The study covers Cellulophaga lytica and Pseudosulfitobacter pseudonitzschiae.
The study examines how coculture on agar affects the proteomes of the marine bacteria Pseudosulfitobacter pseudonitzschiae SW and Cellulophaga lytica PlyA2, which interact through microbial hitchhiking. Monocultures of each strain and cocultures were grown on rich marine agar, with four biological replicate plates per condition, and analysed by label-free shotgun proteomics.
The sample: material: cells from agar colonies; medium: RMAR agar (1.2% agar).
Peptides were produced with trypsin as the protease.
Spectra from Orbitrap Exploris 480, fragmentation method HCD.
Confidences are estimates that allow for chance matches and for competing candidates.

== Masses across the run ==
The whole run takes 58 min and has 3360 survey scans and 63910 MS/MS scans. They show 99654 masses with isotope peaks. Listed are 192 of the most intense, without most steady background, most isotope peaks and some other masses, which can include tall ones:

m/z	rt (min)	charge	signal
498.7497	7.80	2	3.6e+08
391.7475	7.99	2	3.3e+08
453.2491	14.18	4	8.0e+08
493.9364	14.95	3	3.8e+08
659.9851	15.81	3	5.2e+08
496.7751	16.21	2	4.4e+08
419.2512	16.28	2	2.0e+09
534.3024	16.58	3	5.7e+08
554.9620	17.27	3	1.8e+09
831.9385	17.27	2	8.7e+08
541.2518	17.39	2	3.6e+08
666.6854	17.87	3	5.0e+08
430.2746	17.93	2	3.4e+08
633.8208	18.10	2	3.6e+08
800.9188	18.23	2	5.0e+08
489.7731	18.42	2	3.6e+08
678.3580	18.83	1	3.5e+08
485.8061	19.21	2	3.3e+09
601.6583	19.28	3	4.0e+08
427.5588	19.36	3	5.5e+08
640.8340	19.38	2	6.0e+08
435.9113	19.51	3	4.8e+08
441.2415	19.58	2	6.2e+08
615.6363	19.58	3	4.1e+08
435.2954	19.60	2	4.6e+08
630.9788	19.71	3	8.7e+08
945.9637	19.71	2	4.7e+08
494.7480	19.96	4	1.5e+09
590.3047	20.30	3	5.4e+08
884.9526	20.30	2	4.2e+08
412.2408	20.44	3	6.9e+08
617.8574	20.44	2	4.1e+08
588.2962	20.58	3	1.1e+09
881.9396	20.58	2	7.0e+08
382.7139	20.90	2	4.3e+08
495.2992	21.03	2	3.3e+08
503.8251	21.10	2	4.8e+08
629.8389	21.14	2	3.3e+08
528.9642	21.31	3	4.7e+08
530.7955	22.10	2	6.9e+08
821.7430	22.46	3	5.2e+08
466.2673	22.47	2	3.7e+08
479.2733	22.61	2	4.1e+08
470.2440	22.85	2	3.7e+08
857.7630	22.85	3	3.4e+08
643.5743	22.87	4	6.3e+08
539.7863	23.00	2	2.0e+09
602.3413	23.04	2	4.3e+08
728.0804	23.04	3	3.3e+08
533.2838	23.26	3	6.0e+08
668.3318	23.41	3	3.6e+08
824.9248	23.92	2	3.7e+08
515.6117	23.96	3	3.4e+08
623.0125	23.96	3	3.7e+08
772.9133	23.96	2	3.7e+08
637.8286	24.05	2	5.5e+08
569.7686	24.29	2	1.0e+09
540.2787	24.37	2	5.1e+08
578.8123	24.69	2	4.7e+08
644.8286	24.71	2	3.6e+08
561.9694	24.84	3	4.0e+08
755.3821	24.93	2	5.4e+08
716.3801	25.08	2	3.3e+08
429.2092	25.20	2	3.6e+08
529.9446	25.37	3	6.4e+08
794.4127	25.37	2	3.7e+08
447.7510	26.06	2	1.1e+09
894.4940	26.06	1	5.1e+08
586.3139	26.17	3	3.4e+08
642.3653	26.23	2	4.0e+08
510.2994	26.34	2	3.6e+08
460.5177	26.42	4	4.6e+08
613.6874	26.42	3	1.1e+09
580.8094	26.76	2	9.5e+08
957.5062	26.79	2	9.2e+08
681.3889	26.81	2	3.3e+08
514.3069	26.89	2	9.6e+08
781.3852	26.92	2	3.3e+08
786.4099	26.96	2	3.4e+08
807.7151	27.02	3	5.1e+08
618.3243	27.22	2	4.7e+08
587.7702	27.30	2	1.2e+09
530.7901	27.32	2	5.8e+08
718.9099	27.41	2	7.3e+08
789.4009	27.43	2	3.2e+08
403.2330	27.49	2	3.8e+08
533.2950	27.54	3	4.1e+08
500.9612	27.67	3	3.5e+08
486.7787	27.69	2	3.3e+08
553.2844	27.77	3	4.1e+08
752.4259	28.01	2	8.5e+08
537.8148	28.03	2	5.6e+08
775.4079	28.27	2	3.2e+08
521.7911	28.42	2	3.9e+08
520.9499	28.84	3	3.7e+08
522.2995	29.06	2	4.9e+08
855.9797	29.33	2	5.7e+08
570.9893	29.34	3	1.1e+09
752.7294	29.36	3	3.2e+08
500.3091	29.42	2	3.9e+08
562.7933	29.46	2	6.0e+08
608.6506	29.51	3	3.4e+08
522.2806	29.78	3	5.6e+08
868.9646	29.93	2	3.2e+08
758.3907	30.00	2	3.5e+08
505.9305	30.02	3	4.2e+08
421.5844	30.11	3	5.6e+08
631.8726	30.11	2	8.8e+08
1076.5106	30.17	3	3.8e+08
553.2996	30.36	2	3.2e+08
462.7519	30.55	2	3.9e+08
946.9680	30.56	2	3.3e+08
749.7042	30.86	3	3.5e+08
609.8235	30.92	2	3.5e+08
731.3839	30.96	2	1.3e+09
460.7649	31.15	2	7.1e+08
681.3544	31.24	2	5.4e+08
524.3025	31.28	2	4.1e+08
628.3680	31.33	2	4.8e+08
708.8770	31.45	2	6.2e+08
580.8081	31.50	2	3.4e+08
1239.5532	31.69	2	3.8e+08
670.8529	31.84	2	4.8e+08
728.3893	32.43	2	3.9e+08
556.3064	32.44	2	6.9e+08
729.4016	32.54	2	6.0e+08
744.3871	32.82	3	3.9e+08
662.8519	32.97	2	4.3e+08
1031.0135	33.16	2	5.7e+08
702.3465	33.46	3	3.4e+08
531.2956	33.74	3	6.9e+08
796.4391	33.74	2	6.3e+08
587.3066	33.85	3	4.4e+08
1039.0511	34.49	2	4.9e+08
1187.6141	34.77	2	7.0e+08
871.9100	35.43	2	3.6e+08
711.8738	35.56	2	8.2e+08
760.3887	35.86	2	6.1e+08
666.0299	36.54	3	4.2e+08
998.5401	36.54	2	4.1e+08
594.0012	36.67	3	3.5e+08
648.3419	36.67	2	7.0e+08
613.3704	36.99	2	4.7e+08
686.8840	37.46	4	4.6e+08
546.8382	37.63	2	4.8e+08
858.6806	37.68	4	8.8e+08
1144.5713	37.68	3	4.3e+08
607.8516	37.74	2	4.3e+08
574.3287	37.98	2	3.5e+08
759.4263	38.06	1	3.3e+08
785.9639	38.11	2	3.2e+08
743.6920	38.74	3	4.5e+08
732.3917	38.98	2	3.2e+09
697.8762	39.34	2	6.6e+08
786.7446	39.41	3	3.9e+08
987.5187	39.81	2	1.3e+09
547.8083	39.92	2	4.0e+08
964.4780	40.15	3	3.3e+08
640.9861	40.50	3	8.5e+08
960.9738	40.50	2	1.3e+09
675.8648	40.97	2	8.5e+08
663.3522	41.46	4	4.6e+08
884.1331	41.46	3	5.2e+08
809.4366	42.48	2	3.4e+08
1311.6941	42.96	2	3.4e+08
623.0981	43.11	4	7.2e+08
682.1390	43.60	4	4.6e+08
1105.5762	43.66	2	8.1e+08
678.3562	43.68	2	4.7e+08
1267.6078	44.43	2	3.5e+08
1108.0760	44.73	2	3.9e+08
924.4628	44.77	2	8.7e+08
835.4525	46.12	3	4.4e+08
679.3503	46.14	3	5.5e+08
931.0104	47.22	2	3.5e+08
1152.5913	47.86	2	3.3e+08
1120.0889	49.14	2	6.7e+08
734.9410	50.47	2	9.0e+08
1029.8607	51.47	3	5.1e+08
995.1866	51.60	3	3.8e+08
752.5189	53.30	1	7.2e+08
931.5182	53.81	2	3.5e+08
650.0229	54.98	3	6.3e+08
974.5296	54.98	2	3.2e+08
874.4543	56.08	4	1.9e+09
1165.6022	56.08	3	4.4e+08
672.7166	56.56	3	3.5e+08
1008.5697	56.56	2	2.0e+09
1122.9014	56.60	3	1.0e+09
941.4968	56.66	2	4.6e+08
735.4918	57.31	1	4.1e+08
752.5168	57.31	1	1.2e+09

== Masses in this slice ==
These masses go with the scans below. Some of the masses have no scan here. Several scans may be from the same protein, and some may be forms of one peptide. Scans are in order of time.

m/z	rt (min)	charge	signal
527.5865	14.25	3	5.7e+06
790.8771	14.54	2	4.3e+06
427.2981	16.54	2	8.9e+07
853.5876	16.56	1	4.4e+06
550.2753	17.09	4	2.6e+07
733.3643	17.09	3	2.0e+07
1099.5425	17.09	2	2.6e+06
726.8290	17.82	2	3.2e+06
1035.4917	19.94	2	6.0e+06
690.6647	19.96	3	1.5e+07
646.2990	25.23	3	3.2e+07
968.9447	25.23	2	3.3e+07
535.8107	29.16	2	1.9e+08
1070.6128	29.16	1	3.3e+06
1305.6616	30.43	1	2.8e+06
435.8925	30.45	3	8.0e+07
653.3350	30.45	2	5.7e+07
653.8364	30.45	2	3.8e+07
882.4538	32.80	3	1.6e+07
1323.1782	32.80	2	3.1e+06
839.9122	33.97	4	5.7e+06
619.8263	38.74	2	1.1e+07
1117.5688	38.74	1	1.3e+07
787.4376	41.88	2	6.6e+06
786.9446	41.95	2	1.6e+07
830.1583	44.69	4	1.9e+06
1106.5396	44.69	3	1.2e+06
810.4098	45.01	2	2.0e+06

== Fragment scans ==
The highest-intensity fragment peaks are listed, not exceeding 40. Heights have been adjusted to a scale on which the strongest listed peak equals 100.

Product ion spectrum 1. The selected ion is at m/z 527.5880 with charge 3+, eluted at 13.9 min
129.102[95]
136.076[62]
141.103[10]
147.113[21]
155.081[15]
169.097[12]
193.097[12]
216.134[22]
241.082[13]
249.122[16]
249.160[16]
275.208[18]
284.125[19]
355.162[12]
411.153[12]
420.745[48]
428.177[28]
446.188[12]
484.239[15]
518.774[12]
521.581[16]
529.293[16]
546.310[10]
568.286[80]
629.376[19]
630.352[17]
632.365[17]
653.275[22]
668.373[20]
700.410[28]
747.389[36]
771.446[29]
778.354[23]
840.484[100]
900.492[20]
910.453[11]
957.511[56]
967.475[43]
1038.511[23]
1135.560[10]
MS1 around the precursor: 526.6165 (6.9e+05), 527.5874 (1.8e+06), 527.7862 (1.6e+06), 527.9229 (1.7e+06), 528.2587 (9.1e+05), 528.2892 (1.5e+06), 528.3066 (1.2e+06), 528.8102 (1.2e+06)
Top candidate: QESTPAGYDDIEKK
How sure: 0.99
Could also be: none
Source protein: Putative membrane protein (Celly_0086, F0RFW1)
Interpreted peaks:
mz,ion
147.11,y1+ +K
275.21,y2+ +K
632.37,y5+ +DIE
747.39,y6+ +D
910.45,y7+ +Y
967.48,y8+ +G
484.24,y8++
1038.51,y9+ +A
1135.56,y10+ +P
568.29,y10++
446.19,b4+
129.10,y1-H2O+
241.08,b2-NH3+
428.18,b4-H2O+
521.58,precursor-H2O+++
136.08,imm Y

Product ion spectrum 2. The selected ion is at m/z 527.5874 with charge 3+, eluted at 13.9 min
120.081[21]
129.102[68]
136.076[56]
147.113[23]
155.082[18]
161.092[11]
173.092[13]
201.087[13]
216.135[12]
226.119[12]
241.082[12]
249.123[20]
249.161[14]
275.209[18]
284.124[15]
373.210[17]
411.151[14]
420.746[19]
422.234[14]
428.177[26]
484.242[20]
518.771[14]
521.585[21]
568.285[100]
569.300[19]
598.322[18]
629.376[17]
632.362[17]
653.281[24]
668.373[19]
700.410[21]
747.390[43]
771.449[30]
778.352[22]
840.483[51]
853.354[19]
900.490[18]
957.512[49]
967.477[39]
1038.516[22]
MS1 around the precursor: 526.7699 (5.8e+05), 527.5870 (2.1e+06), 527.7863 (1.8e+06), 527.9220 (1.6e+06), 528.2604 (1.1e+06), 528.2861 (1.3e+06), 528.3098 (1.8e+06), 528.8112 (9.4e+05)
Same precursor as scan 1 and at about the same time. Shared peaks include scan 1's y1+, y2+, y5+, y6+, y8+, y8++, y9+ and y10++.
Top candidate: QESTPAGYDDIEKK
How sure: 0.99
Could also be: none
Source protein: Putative membrane protein (Celly_0086, F0RFW1)
Interpreted peaks:
mz,ion
147.11,y1+ +K
275.21,y2+ +K
632.36,y5+ +DIE
747.39,y6+ +D
967.48,y8+ +GY
484.24,y8++
1038.52,y9+ +A
568.29,y10++ +P
129.10,y1-H2O+
241.08,b2-NH3+
428.18,b4-H2O+
521.59,precursor-H2O+++
226.12,int. PAG
136.08,imm Y

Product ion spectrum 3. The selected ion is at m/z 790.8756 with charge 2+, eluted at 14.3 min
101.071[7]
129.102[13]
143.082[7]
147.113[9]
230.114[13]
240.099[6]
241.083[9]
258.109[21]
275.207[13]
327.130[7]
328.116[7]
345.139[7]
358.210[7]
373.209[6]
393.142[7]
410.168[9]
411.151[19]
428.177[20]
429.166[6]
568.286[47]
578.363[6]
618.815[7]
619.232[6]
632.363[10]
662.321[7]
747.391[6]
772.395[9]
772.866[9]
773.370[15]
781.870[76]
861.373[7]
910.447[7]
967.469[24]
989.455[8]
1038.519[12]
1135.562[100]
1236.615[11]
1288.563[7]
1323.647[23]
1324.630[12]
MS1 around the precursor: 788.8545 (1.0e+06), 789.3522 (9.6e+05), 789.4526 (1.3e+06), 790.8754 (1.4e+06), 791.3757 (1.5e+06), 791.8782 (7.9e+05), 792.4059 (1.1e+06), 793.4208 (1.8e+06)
The same neutral mass as scan 2, in a different charge state and at about the same time. Shared peaks include that scan's y1+, y2+, y5+, y6+, y8+, y9+ and y10++.
Top candidate: QESTPAGYDDIEKK
How sure: 0.99
Could also be: none
Source protein: Putative membrane protein (Celly_0086, F0RFW1)
Interpreted peaks:
mz,ion
147.11,y1+ +K
275.21,y2+ +K
632.36,y5+ +DIE
747.39,y6+ +D
910.45,y7+ +Y
967.47,y8+ +G
1038.52,y9+ +A
1135.56,y10+ +P
568.29,y10++
1236.62,y11+ +T
618.82,y11++
1323.65,y12+ +S
662.32,y12++
258.11,b2+ +QE
345.14,b3+ +S
129.10,y1-H2O+
240.10,b2-H2O+
241.08,b2-NH3+
327.13,b3-H2O+
328.12,b3-NH3+
428.18,b4-H2O+
429.17,b4-NH3+
101.07,a1+
230.11,a2+
781.87,precursor-H2O++

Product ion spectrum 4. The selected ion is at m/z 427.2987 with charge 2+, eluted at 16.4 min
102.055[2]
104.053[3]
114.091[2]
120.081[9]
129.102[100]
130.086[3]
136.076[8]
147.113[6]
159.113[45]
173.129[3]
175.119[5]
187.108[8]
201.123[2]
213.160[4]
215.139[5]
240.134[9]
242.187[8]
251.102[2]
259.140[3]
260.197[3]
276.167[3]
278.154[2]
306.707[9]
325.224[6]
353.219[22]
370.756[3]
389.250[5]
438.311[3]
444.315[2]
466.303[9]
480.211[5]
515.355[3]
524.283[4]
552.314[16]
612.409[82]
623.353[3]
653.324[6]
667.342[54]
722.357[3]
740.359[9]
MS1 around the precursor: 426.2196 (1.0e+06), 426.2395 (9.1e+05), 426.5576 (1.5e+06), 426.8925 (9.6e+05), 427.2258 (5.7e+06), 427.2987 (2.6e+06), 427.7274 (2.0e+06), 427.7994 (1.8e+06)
Top candidate: LKPAALIK
How sure: 0.99
Could also be: none
Source protein: Putative membrane protein (Celly_0086, F0RFW1)
Interpreted peaks:
mz,ion
147.11,y1+ +K
260.20,y2+ +I
444.32,y4+ +AL
515.36,y5+ +A
612.41,y6+ +P
306.71,y6++
370.76,y7++ +K
242.19,b2+ +LK
129.10,y1-H2O+
130.09,y1-NH3+
240.13,int. PAA
353.22,int. PAAL
466.30,int. PAALI

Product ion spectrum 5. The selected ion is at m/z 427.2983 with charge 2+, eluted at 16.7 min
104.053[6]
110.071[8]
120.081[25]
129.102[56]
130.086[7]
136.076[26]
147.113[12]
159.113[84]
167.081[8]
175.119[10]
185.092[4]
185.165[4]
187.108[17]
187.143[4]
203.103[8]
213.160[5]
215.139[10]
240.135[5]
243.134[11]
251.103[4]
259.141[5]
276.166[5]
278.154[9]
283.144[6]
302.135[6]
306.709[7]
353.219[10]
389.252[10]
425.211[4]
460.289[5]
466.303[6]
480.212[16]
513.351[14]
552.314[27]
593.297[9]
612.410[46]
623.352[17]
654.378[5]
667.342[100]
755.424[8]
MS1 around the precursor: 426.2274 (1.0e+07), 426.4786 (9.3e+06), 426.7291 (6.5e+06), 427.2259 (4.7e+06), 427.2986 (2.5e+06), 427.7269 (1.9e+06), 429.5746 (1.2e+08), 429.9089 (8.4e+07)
The same precursor as scan 4 and at about the same time. The peaks in common include scan 4's y1+, y6+ and y6++.
Top candidate: LKPAALIK
How sure: 0.90
Could also be: none
Source protein: Putative membrane protein (Celly_0086, F0RFW1)
Interpreted peaks:
mz,ion
147.11,y1+ +K
612.41,y6+
306.71,y6++
129.10,y1-H2O+
130.09,y1-NH3+

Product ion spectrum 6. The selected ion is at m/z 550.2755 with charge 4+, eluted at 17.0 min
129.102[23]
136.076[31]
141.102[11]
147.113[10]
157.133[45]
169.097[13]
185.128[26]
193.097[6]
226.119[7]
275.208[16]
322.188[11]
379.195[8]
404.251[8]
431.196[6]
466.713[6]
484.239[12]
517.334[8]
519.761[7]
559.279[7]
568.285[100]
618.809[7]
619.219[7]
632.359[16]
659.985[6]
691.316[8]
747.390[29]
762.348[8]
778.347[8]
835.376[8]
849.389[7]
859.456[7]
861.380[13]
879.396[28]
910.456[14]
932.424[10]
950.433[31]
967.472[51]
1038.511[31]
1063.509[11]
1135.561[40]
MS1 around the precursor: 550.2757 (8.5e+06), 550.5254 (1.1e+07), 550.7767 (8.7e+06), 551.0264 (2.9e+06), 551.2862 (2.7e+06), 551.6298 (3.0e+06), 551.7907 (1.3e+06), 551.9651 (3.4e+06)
Relative to scan 1, the neutral mass is about 617.33 Da heavier. The peaks in common include that scan's y5+, y6+, y7+, y8+, y8++, y9+, y10+ and y10++. Shifted by that mass: that scan's b4+ to 1063.51 (b9+ here).
Top candidate: LANYRQESTPAGYDDIEKK
How sure: 0.99
Could also be: none
Source protein: Putative membrane protein (Celly_0086, F0RFW1)
Interpreted peaks:
mz,ion
147.11,y1+ +K
275.21,y2+ +K
404.25,y3+ +E
517.33,y4+ +I
632.36,y5+ +D
747.39,y6+ +D
910.46,y7+ +Y
967.47,y8+ +G
484.24,y8++
1038.51,y9+ +A
519.76,y9++
1135.56,y10+ +P
568.29,y10++
379.20,y10+++
618.81,y11++ +T
185.13,b2+ +LA
1063.51,b9+
129.10,y1-H2O+
559.28,y10-H2O++
157.13,a2+
141.10,int. PA-CO
169.10,int. PA
226.12,int. PAG
136.08,imm Y

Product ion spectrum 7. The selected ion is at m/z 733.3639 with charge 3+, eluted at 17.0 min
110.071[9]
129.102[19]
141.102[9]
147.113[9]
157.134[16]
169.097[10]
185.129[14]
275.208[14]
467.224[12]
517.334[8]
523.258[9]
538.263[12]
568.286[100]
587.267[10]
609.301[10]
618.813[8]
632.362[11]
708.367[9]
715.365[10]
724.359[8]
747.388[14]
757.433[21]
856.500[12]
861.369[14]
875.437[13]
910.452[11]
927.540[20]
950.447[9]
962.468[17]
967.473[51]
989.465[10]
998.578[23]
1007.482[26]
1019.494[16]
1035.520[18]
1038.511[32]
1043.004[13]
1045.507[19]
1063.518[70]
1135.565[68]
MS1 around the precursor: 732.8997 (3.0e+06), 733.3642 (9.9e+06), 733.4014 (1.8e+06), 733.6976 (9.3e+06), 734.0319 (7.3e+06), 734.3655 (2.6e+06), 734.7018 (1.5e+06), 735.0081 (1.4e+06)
The same neutral mass as scan 6, at another charge and at about the same time. Shared peaks include that scan's y5+, y6+, y7+, y8+, y9+, y10+, y10++ and y11++.
Top candidate: LANYRQESTPAGYDDIEKK
How sure: 0.99
Could also be: none
Source protein: Putative membrane protein (Celly_0086, F0RFW1)
Interpreted peaks:
mz,ion
147.11,y1+ +K
275.21,y2+ +K
517.33,y4+ +IE
632.36,y5+ +D
747.39,y6+ +D
910.45,y7+ +Y
967.47,y8+ +G
1038.51,y9+ +A
1135.57,y10+ +P
568.29,y10++
618.81,y11++ +T
1007.48,y17++
1043.00,y18++ +A
185.13,b2+ +LA
875.44,b7+
962.47,b8+ +S
1063.52,b9+ +T
129.10,y1-H2O+
1045.51,b9-H2O+
523.26,b9-H2O++
157.13,a2+
1035.52,a9+
141.10,int. PA-CO
169.10,int. PA

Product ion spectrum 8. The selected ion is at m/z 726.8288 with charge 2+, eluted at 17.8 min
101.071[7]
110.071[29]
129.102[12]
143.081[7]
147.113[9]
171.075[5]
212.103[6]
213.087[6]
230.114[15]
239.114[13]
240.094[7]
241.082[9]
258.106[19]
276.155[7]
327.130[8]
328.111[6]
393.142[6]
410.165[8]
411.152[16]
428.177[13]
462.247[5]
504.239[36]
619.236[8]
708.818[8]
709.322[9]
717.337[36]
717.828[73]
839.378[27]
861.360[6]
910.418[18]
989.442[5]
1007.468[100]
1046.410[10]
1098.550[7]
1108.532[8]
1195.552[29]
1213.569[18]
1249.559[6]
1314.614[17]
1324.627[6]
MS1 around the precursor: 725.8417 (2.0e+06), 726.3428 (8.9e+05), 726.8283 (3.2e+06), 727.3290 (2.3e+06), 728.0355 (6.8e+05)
Against scan 3, the neutral mass is about 128.09 Da lighter. Shared peaks include that scan's b2+ and y1+. Shifted by that mass, divided by the ion's charge: that scan's y8+ to 839.38 (y7+ here), y9+ to 910.42 (y8+ here), y10+ to 1007.47 (y9+ here), y10++ to 504.24 (y9++ here), y11+ to 1108.53 (y10+ here).
Top candidate: QESTPAGYDDIEK
How sure: 0.99
Could also be: none
Source protein: Putative membrane protein (Celly_0086, F0RFW1)
Interpreted peaks:
mz,ion
147.11,y1+ +K
276.16,y2+ +E
839.38,y7+
910.42,y8+ +A
1007.47,y9+ +P
504.24,y9++
1108.53,y10+ +T
1195.55,y11+ +S
258.11,b2+ +QE
129.10,y1-H2O+
240.09,b2-H2O+
241.08,b2-NH3+
327.13,b3-H2O+
328.11,b3-NH3+
428.18,b4-H2O+
1046.41,b10-H2O+
101.07,a1+
230.11,a2+
717.83,precursor-H2O++
619.24,int. PAGYDD

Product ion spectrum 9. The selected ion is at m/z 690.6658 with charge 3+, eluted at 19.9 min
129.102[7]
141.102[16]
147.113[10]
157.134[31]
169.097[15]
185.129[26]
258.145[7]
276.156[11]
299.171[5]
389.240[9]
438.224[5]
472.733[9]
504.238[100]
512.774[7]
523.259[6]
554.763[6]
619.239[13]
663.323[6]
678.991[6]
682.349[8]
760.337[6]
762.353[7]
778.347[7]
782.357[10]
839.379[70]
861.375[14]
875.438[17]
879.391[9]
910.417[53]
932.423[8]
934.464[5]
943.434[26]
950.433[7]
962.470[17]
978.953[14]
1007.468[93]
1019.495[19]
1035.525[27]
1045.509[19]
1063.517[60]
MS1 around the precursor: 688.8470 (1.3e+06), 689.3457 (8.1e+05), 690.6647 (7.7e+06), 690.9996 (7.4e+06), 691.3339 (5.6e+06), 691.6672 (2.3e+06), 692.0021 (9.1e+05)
Against scan 7, this peptide measures about 128.09 Da lighter. Shared peaks include scan 7's b2+, b7+, b8+, b9+ and y1+. Shifted by that mass: that scan's y4+ to 389.24 (y3+ here), y7+ to 782.36 (y6+ here), y8+ to 839.38 (y7+ here), y9+ to 910.42 (y8+ here), y10+ to 1007.47 (y9+ here).
Top candidate: LANYRQESTPAGYDDIEK
How sure: 0.99
Could also be: none
Source protein: Putative membrane protein (Celly_0086, F0RFW1)
Interpreted peaks:
mz,ion
147.11,y1+ +K
276.16,y2+ +E
389.24,y3+ +I
782.36,y6+ +YDD
839.38,y7+ +G
910.42,y8+ +A
1007.47,y9+ +P
504.24,y9++
554.76,y10++ +T
943.43,y16++
978.95,y17++ +A
185.13,b2+ +LA
299.17,b3+ +N
875.44,b7+
438.22,b7++
962.47,b8+ +S
1063.52,b9+ +T
129.10,y1-H2O+
258.15,y2-H2O+
472.73,b8-H2O++
1045.51,b9-H2O+
523.26,b9-H2O++
157.13,a2+
1035.53,a9+
141.10,int. PA-CO
169.10,int. PA
619.24,int. PAGYDD

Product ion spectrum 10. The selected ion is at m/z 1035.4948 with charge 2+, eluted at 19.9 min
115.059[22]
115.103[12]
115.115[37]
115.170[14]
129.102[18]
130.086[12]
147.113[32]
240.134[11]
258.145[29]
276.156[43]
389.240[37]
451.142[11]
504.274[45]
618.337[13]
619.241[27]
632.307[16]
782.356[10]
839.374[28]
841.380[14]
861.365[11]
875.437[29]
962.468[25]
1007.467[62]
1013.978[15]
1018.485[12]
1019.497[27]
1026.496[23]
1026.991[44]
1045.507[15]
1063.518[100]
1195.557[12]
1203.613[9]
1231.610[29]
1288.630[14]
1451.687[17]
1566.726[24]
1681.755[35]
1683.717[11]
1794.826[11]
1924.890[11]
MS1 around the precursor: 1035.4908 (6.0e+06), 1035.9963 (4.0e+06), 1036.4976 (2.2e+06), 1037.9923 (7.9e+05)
Same neutral mass as scan 9, at another charge and at about the same time. Recurring here: that scan's b8+, b9+, y1+, y2+, y3+, y6+, y7+ and y9+.
Top candidate: LANYRQESTPAGYDDIEK
How sure: 0.99
Could also be: none
Source protein: Putative membrane protein (Celly_0086, F0RFW1)
Interpreted peaks:
mz,ion
147.11,y1+ +K
276.16,y2+ +E
389.24,y3+ +I
504.27,y4+ +D
782.36,y6+ +YD
839.37,y7+ +G
1007.47,y9+ +PA
1195.56,y11+ +ST
618.34,b5+
875.44,b7+ +QE
962.47,b8+ +S
1063.52,b9+ +T
1231.61,b11+ +PA
1288.63,b12+ +G
1451.69,b13+ +Y
1566.73,b14+ +D
1681.76,b15+ +D
841.38,b15++
1794.83,b16+ +I
129.10,y1-H2O+
130.09,y1-NH3+
258.15,y2-H2O+
1045.51,b9-H2O+
1203.61,a11+
1026.50,precursor-H2O++
1026.99,precursor-NH3++
619.24,int. PAGYDD

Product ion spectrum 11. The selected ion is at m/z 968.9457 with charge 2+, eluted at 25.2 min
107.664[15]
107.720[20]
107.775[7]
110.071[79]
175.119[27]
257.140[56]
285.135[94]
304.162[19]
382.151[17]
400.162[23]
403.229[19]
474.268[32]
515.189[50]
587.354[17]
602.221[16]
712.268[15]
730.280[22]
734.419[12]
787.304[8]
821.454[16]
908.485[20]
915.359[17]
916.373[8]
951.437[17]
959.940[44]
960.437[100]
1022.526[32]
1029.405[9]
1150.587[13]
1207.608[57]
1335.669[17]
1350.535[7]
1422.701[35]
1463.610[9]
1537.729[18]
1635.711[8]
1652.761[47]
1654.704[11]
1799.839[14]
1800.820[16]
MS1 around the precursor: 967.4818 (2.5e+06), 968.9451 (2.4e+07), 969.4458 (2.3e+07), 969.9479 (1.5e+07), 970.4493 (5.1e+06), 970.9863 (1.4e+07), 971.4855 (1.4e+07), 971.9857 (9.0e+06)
Top candidate: HFDDSQGQNSSFLAVER
How sure: 0.99
Could also be: none
Source protein: Putative membrane protein (Celly_0086, F0RFW1)
Interpreted peaks:
mz,ion
175.12,y1+ +R
304.16,y2+ +E
403.23,y3+ +V
474.27,y4+ +A
587.35,y5+ +L
734.42,y6+ +F
821.45,y7+ +S
908.49,y8+ +S
1022.53,y9+ +N
1150.59,y10+ +Q
1207.61,y11+ +G
1335.67,y12+ +Q
1422.70,y13+ +S
1537.73,y14+ +D
1652.76,y15+ +D
1799.84,y16+ +F
285.14,b2+ +HF
400.16,b3+ +D
515.19,b4+ +D
602.22,b5+ +S
730.28,b6+ +Q
787.30,b7+ +G
915.36,b8+ +Q
1029.41,b9+ +N
1350.54,b12+ +SSF
1463.61,b13+ +L
1635.71,y15-NH3+
382.15,b3-H2O+
712.27,b6-H2O+
257.14,a2+
959.94,precursor-H2O++
960.44,precursor-NH3++
110.07,imm H

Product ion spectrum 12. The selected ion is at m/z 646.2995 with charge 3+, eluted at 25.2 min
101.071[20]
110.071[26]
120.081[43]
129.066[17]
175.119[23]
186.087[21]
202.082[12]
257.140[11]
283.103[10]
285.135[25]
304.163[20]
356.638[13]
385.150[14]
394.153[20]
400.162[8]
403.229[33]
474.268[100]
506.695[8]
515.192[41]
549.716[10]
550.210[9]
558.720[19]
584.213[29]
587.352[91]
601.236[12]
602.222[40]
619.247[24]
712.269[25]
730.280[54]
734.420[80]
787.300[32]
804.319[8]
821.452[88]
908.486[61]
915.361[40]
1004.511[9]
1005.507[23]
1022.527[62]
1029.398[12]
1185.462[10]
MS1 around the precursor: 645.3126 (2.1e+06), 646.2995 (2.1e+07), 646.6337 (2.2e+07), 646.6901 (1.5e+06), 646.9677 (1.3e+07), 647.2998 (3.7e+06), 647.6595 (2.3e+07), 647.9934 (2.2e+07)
The same neutral mass as scan 11, at another charge and at about the same time. Recurring here: that scan's y2+, y3+, y4+, y5+, y6+, y7+, y8+ and y9+.
Top candidate: HFDDSQGQNSSFLAVER
How sure: 0.99
Could also be: none
Source protein: Putative membrane protein (Celly_0086, F0RFW1)
Interpreted peaks:
mz,ion
175.12,y1+ +R
304.16,y2+ +E
403.23,y3+ +V
474.27,y4+ +A
587.35,y5+ +L
734.42,y6+ +F
821.45,y7+ +S
908.49,y8+ +S
1022.53,y9+ +N
285.14,b2+ +HF
400.16,b3+ +D
515.19,b4+ +D
602.22,b5+ +S
730.28,b6+ +Q
787.30,b7+ +G
394.15,b7++
915.36,b8+ +Q
1029.40,b9+ +N
558.72,b10++ +S
1004.51,y9-H2O+
1005.51,y9-NH3+
584.21,b5-H2O+
712.27,b6-H2O+
356.64,b6-H2O++
385.15,b7-H2O++
506.70,b9-NH3++
549.72,b10-H2O++
550.21,b10-NH3++
1185.46,b11-H2O+
257.14,a2+
186.09,int. QG
202.08,int. NS
101.07,imm Q
110.07,imm H
120.08,imm F

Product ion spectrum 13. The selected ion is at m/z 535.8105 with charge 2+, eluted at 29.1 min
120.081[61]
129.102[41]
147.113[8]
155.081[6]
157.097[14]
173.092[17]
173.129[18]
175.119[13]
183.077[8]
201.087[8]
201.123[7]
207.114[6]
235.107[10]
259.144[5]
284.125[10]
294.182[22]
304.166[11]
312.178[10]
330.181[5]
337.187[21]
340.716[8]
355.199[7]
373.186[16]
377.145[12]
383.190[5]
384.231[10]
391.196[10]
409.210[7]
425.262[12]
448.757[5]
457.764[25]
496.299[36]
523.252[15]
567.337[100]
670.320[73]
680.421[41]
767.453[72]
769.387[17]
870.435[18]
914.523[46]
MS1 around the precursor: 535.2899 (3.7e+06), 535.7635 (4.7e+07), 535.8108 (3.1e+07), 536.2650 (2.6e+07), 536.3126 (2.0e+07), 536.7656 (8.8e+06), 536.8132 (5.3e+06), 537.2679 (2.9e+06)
Top candidate: GVFSIAALHR
How sure: 0.99
Could also be: none
Source protein: Putative membrane protein (Celly_0086, F0RFW1)
Interpreted peaks:
mz,ion
175.12,y1+ +R
312.18,y2+ +H
425.26,y3+ +L
496.30,y4+ +A
567.34,y5+ +A
680.42,y6+ +I
340.72,y6++
767.45,y7+ +S
384.23,y7++
914.52,y8+ +F
457.76,y8++
157.10,b2+ +GV
304.17,b3+ +F
391.20,b4+ +S
448.76,b9++
373.19,b4-H2O+
129.10,a2+
173.13,int. SI-CO
201.12,int. SI
207.11,int. FS-CO
235.11,int. FS
120.08,imm F
Another precursor seems to contribute: EATVFNDFK [z=2] - y1+ 147.11, b2+ 201.09, y2+ 294.18, y3+ 409.21, y4+ 523.25, y5+ 670.32, y6+ 769.39, y7+ 870.44

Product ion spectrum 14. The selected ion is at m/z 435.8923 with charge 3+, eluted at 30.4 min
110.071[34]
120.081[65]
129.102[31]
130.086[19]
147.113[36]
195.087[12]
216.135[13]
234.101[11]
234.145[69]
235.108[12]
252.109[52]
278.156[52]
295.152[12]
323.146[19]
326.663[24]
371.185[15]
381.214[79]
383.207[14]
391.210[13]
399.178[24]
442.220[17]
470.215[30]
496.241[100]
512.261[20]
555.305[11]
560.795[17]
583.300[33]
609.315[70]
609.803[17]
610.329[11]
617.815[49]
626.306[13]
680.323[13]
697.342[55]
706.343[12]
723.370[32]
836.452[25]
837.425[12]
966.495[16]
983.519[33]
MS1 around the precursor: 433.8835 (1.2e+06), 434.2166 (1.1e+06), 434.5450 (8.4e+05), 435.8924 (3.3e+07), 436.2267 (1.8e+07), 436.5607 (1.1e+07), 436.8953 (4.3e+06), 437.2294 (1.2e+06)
Top candidate: AGGHFLNLDFSK
How sure: 0.99
Could also be: none
Source protein: Putative membrane protein (Celly_0086, F0RFW1)
Interpreted peaks:
mz,ion
147.11,y1+ +K
234.15,y2+ +S
381.21,y3+ +F
496.24,y4+ +D
723.37,y6+ +NL
836.45,y7+ +L
983.52,y8+ +F
560.80,y9++ +H
617.82,y11++ +GG
323.15,b4+
470.22,b5+ +F
583.30,b6+ +L
697.34,b7+ +N
129.10,y1-H2O+
130.09,y1-NH3+
216.14,y2-H2O+
706.34,y6-NH3+
966.50,y8-NH3+
295.15,a4+
442.22,a5+
555.31,a6+
195.09,int. GH
235.11,int. FS
252.11,int. GGH
399.18,int. GGHF
512.26,int. HFLN
110.07,imm H
120.08,imm F

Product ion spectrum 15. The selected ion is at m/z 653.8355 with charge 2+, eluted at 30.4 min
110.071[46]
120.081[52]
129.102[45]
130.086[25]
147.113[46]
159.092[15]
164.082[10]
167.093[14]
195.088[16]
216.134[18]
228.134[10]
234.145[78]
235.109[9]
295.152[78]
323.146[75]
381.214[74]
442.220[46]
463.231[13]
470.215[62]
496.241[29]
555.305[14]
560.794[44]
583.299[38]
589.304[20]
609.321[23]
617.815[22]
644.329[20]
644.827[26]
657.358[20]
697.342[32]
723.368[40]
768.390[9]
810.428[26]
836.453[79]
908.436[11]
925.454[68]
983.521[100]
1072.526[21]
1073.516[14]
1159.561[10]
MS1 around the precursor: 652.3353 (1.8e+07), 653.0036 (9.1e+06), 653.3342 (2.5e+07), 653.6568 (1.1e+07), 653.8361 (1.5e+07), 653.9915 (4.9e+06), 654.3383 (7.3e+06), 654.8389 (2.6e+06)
Top candidate: AGGHFLNLDFSK isolated at M+1
How sure: 0.99
Could also be: none
Source protein: Putative membrane protein (Celly_0086, F0RFW1)
Interpreted peaks:
mz,ion
147.11,y1+ +K
234.15,y2+ +S
381.21,y3+ +F
496.24,y4+ +D
609.32,y5+ +L
723.37,y6+ +N
836.45,y7+ +L
983.52,y8+ +F
560.79,y9++ +H
589.30,y10++ +G
617.82,y11++ +G
323.15,b4+
470.22,b5+ +F
583.30,b6+ +L
697.34,b7+ +N
810.43,b8+ +L
925.45,b9+ +D
463.23,b9++
1072.53,b10+ +F
1159.56,b11+ +S
129.10,y1-H2O+
130.09,y1-NH3+
216.13,y2-H2O+
908.44,b9-NH3+
295.15,a4+
442.22,a5+
555.31,a6+
644.33,precursor-H2O++
167.09,int. GH-CO
195.09,int. GH
228.13,int. LN
235.11,int. FS
110.07,imm H
120.08,imm F
644.83,precursor-H2O++ isotope

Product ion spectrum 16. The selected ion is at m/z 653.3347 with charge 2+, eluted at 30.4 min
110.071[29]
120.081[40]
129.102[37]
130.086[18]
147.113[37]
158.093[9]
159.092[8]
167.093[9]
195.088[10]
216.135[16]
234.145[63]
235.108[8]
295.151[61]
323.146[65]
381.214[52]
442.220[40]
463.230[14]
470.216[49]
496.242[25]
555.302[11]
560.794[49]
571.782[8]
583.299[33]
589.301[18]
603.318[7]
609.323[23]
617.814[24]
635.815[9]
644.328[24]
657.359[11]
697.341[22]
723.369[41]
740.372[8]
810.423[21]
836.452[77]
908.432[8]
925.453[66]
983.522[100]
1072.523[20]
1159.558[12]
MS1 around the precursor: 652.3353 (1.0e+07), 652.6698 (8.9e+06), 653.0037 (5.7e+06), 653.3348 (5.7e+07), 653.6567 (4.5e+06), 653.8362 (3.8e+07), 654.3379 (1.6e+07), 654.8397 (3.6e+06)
Same neutral mass as scan 14, in a different charge state and at about the same time. The peaks in common include scan 14's y2+, y3+, y4+, y6+, y7+, y8+, y9++ and y11++.
Top candidate: AGGHFLNLDFSK
How sure: 0.99
Could also be: none
Source protein: Putative membrane protein (Celly_0086, F0RFW1)
Interpreted peaks:
mz,ion
147.11,y1+ +K
234.15,y2+ +S
381.21,y3+ +F
496.24,y4+ +D
609.32,y5+ +L
723.37,y6+ +N
836.45,y7+ +L
983.52,y8+ +F
560.79,y9++ +H
589.30,y10++ +G
617.81,y11++ +G
323.15,b4+
470.22,b5+ +F
583.30,b6+ +L
697.34,b7+ +N
810.42,b8+ +L
925.45,b9+ +D
463.23,b9++
1072.52,b10+ +F
1159.56,b11+ +S
129.10,y1-H2O+
130.09,y1-NH3+
216.14,y2-H2O+
908.43,b9-NH3+
158.09,a3+
295.15,a4+
442.22,a5+
555.30,a6+
644.33,precursor-H2O++
167.09,int. GH-CO
195.09,int. GH
235.11,int. FS
110.07,imm H
120.08,imm F

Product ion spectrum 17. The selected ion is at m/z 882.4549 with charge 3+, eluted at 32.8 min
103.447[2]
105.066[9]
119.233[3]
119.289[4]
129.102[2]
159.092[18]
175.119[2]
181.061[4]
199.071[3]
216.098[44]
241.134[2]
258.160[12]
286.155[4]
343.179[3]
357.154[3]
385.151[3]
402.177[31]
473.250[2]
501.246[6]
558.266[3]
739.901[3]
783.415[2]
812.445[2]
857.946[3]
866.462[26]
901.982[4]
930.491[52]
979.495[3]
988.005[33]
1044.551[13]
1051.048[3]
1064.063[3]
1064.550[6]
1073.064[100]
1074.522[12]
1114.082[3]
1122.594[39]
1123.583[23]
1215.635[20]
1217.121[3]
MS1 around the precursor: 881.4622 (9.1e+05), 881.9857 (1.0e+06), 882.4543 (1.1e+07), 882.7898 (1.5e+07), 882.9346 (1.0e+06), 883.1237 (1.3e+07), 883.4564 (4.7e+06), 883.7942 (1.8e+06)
Top candidate: SQWVGLDGAPTTQTLNFNTPVSRR
How sure: 0.90
Could also be: none
Source protein: Putative membrane protein (Celly_0086, F0RFW1)
Interpreted peaks:
mz,ion
175.12,y1+ +R
866.46,y15++
901.98,y16++ +A
930.49,y17++ +G
988.01,y18++ +D
1044.55,y19++ +L
1073.06,y20++ +G
1122.59,y21++ +V
1215.64,y22++ +W
216.10,b2+ +SQ
402.18,b3+ +W
501.25,b4+ +V
558.27,b5+ +G
812.45,y7-NH3+
857.95,y15-NH3++
979.50,y18-NH3++
1064.55,y20-NH3++
1114.08,y21-NH3++
199.07,b2-NH3+
385.15,b3-NH3+
473.25,a4+
258.16,int. WV-CO
286.16,int. WV
343.18,int. WVG
159.09,imm W

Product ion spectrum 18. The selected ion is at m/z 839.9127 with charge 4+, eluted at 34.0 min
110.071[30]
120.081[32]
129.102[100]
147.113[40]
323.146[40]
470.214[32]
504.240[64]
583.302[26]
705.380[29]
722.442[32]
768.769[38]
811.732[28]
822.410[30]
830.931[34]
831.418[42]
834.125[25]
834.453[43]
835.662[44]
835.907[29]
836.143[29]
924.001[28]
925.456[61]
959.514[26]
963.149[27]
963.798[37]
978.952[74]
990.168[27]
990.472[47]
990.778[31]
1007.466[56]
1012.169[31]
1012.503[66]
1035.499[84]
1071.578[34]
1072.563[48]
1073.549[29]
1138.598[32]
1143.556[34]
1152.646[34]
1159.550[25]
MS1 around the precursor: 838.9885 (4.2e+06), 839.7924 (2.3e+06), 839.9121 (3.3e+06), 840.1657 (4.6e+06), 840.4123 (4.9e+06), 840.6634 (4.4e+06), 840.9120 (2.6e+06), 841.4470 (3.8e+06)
Against scan 9, this peptide measures about 1286.65 Da heavier. Recurring here: scan 9's y1+, y9+, y9++ and y17++.
Top candidate: AGGHFLNLDFSKLANYRQESTPAGYDDIEK
How sure: 0.90
Could also be: none
Source protein: Putative membrane protein (Celly_0086, F0RFW1)
Interpreted peaks:
mz,ion
147.11,y1+ +K
1007.47,y9+
504.24,y9++
978.95,y17++
1035.50,y18++ +L
963.15,y25+++
1012.17,y26+++ +F
323.15,b4+
470.21,b5+ +F
583.30,b6+ +L
925.46,b9+ +NLD
1159.55,b11+ +FS
129.10,y1-H2O+
835.66,precursor-NH3++++
110.07,imm H
120.08,imm F
835.91,precursor-NH3++++ isotope
1012.50,y26+++ isotope

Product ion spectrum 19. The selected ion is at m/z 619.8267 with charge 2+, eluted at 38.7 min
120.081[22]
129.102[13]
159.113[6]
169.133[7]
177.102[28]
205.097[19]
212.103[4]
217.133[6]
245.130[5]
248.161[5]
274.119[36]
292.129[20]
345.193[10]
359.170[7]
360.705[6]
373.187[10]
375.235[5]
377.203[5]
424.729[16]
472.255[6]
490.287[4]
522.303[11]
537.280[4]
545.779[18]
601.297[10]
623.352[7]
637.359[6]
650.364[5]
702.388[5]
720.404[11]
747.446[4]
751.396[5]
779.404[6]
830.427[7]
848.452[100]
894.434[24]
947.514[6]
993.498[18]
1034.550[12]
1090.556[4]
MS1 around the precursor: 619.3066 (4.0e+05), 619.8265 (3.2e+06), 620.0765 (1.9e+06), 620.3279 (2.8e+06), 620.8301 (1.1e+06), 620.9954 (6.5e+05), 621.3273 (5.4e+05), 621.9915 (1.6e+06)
Top candidate: GFSVPNFLETK
How sure: 0.99
Could also be: none
Source protein: Putative membrane protein (Celly_0086, F0RFW1)
Interpreted peaks:
mz,ion
248.16,y2+ +TK
377.20,y3+ +E
490.29,y4+ +L
637.36,y5+ +F
751.40,y6+ +N
848.45,y7+ +P
424.73,y7++
947.51,y8+ +V
1034.55,y9+ +S
205.10,b2+ +GF
292.13,b3+ +S
129.10,y1-H2O+
274.12,b3-H2O+
373.19,b4-H2O+
177.10,a2+
212.10,int. PN
359.17,int. PNF
472.26,int. PNFL
601.30,int. PNFLE
120.08,imm F

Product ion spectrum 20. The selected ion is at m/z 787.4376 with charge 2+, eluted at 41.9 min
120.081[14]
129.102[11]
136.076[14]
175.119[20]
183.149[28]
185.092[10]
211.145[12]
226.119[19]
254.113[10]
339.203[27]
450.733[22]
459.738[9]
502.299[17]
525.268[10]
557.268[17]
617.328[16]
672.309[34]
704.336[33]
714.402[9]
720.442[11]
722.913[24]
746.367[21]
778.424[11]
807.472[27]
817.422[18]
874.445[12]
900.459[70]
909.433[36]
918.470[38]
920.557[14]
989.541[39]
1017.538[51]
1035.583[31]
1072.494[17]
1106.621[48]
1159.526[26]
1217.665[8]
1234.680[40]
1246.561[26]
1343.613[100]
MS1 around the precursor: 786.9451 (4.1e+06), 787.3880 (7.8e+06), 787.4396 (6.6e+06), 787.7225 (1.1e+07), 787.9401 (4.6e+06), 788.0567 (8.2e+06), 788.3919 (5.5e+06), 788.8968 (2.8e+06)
Top candidate: GAPIQADLSATFLLR isolated at M+1
How sure: 0.90
Could also be: none
Source protein: Putative membrane protein (Celly_0086, F0RFW1)
Interpreted peaks:
mz,ion
175.12,y1+ +R
720.44,y6+
807.47,y7+ +S
920.56,y8+ +L
1035.58,y9+ +D
1106.62,y10+ +A
1234.68,y11+ +Q
722.91,y13++ +PI
226.12,b3+ +GAP
339.20,b4+ +I
714.40,y13-NH3++
778.42,precursor-NH3++
525.27,int. PIQAD
120.08,imm F

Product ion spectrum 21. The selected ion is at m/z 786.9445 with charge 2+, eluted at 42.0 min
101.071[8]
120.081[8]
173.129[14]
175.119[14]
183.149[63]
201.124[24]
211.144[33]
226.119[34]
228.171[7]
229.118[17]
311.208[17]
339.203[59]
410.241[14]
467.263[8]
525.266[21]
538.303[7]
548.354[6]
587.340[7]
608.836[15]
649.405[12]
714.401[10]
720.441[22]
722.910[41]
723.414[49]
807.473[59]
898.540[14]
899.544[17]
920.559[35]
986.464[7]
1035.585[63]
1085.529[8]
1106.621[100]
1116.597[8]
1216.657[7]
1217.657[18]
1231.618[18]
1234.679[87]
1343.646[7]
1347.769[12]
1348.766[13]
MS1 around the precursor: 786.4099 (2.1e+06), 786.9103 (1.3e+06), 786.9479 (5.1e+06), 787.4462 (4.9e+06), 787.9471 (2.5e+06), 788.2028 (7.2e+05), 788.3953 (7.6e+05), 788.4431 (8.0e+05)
Top candidate: GAPIQADLSATFLLR
How sure: 0.99
Could also be: none
Source protein: Putative membrane protein (Celly_0086, F0RFW1)
Interpreted peaks:
mz,ion
175.12,y1+ +R
548.35,y4+ +FLL
649.41,y5+ +T
720.44,y6+ +A
807.47,y7+ +S
920.56,y8+ +L
1035.59,y9+ +D
1106.62,y10+ +A
1234.68,y11+ +Q
1347.77,y12+ +I
722.91,y13++ +P
226.12,b3+ +GAP
339.20,b4+ +I
467.26,b5+ +Q
538.30,b6+ +A
1217.66,y11-NH3+
608.84,y11-H2O++
714.40,y13-NH3++
101.07,a2+
311.21,a4+
173.13,int. LS-CO
183.15,int. PI-CO
201.12,int. LS
211.14,int. PI
229.12,int. DL
410.24,int. APIQ
525.27,int. PIQAD
120.08,imm F
723.41,y13++ isotope
1348.77,y12+ isotope

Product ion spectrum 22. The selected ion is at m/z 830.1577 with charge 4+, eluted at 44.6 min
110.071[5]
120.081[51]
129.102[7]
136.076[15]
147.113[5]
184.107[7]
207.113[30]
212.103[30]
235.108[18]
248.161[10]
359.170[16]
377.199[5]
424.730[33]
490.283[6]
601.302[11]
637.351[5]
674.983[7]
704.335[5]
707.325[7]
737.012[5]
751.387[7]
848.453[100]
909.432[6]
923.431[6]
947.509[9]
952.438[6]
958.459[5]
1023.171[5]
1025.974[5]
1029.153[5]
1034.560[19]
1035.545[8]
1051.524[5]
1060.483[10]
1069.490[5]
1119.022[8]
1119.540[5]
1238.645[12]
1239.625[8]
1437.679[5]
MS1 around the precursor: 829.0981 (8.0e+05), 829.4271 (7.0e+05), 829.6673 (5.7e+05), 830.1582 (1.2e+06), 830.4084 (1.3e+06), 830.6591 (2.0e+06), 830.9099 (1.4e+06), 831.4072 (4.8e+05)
Compared with scan 19, this peptide measures about 2078.96 Da heavier. Shared peaks include scan 19's y3+, y4+, y5+, y6+, y7+, y7++, y8+ and y9+.
Top candidate: FSPNFGAGIYYHTDKFYAGFSVPNFLETK
How sure: 0.90
Could also be: none
Source protein: Putative membrane protein (Celly_0086, F0RFW1)
Interpreted peaks:
mz,ion
147.11,y1+ +K
248.16,y2+ +T
377.20,y3+ +E
490.28,y4+ +L
637.35,y5+ +F
751.39,y6+ +N
848.45,y7+ +P
424.73,y7++
947.51,y8+ +V
1034.56,y9+ +S
1238.65,y11+ +GF
235.11,b2+ +FS
923.43,b16++
129.10,y1-H2O+
1437.68,b13-H2O+
1060.48,b19-NH3++
207.11,a2+
184.11,int. PN-CO
212.10,int. PN
359.17,int. PNF
110.07,imm H
120.08,imm F
136.08,imm Y

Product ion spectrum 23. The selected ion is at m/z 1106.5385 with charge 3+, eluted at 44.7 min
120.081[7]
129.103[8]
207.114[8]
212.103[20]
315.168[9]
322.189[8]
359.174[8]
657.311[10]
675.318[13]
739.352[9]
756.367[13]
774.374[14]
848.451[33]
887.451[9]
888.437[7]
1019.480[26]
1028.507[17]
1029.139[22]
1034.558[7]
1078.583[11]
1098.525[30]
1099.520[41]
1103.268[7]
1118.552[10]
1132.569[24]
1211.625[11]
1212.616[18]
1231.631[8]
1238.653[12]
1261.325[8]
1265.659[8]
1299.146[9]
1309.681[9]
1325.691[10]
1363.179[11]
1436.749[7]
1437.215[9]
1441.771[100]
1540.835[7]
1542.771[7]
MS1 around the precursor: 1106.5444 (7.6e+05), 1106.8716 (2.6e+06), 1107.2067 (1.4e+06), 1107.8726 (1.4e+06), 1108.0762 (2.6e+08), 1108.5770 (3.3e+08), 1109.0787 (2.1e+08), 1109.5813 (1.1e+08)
Same neutral mass as scan 22, at another charge and at about the same time. Shared peaks include scan 22's y7+, y9+ and y11+.
Top candidate: FSPNFGAGIYYHTDKFYAGFSVPNFLETK
How sure: 0.90
Could also be: none
Source protein: Putative membrane protein (Celly_0086, F0RFW1)
Interpreted peaks:
mz,ion
848.45,y7+
1034.56,y9+ +SV
1238.65,y11+ +GF
1309.68,y12+ +A
1132.57,y19++
1299.15,y22++ +GIY
1363.18,y24++ +GA
1028.51,y27+++ +PNF
129.10,y1-H2O+
207.11,a2+
120.08,imm F

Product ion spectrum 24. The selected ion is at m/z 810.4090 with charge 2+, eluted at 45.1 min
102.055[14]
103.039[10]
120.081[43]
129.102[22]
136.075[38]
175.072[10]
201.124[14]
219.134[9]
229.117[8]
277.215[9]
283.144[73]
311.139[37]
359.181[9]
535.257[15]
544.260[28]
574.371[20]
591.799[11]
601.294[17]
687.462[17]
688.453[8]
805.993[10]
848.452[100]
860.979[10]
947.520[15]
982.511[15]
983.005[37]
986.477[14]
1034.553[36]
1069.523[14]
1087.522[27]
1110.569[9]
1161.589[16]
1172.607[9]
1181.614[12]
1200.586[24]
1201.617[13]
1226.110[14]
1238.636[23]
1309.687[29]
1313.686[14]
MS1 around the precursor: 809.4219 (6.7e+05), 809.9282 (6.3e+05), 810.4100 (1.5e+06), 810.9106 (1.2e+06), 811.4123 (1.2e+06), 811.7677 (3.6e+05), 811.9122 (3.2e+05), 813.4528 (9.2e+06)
Against scan 19, the neutral mass is about 381.16 Da heavier. Recurring here: scan 19's y7+, y8+ and y9+.
Top candidate: FYAGFSVPNFLETK
How sure: 0.90
Could also be: none
Source protein: Putative membrane protein (Celly_0086, F0RFW1)
Interpreted peaks:
mz,ion
848.45,y7+
947.52,y8+ +V
1034.55,y9+ +S
1181.61,y10+ +F
1238.64,y11+ +G
1309.69,y12+ +A
311.14,b2+ +FY
129.10,y1-H2O+
283.14,a2+
102.06,imm E
120.08,imm F
136.08,imm Y

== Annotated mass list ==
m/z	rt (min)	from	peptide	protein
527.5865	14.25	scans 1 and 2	QESTPAGYDDIEKK	Putative membrane protein (F0RFW1)
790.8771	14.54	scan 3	QESTPAGYDDIEKK	Putative membrane protein (F0RFW1)
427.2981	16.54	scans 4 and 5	LKPAALIK	Putative membrane protein (F0RFW1)
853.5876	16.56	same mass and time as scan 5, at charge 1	LKPAALIK	Putative membrane protein (F0RFW1)
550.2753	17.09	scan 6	LANYRQESTPAGYDDIEKK	Putative membrane protein (F0RFW1)
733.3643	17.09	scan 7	LANYRQESTPAGYDDIEKK	Putative membrane protein (F0RFW1)
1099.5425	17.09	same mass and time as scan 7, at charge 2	LANYRQESTPAGYDDIEKK	Putative membrane protein (F0RFW1)
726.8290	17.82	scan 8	QESTPAGYDDIEK	Putative membrane protein (F0RFW1)
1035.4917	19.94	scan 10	LANYRQESTPAGYDDIEK	Putative membrane protein (F0RFW1)
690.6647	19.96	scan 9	LANYRQESTPAGYDDIEK	Putative membrane protein (F0RFW1)
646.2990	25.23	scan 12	HFDDSQGQNSSFLAVER	Putative membrane protein (F0RFW1)
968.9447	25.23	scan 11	HFDDSQGQNSSFLAVER	Putative membrane protein (F0RFW1)
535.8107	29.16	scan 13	GVFSIAALHR	Putative membrane protein (F0RFW1)
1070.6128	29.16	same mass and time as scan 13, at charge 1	GVFSIAALHR	Putative membrane protein (F0RFW1)
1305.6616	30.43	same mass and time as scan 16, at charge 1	AGGHFLNLDFSK	Putative membrane protein (F0RFW1)
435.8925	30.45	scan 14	AGGHFLNLDFSK	Putative membrane protein (F0RFW1)
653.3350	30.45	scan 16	AGGHFLNLDFSK	Putative membrane protein (F0RFW1)
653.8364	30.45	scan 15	AGGHFLNLDFSK isolated at M+1	Putative membrane protein (F0RFW1)
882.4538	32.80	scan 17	SQWVGLDGAPTTQTLNFNTPVSRR	Putative membrane protein (F0RFW1)
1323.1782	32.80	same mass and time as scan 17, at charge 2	SQWVGLDGAPTTQTLNFNTPVSRR	Putative membrane protein (F0RFW1)
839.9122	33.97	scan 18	AGGHFLNLDFSKLANYRQESTPAGYDDIEK	Putative membrane protein (F0RFW1)
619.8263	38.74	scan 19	GFSVPNFLETK	Putative membrane protein (F0RFW1)
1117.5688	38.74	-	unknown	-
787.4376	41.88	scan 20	GAPIQADLSATFLLR isolated at M+1	Putative membrane protein (F0RFW1)
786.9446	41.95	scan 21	GAPIQADLSATFLLR	Putative membrane protein (F0RFW1)
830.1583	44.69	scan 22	FSPNFGAGIYYHTDKFYAGFSVPNFLETK	Putative membrane protein (F0RFW1)
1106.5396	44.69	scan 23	FSPNFGAGIYYHTDKFYAGFSVPNFLETK	Putative membrane protein (F0RFW1)
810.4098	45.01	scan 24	FYAGFSVPNFLETK	Putative membrane protein (F0RFW1)

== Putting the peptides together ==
- Scans 1, 2, 3, 4, 5, 6, 7, 8, 9, 10, 11, 12, 13, 14, 15, 16, 17, 18, 19, 20, 21, 22, 23 and 24: 14 peptides of Putative membrane protein (Celly_0086, F0RFW1). These scans cover residues 45-78, 122-198, 217-224 and 228-242 of its 313 residues.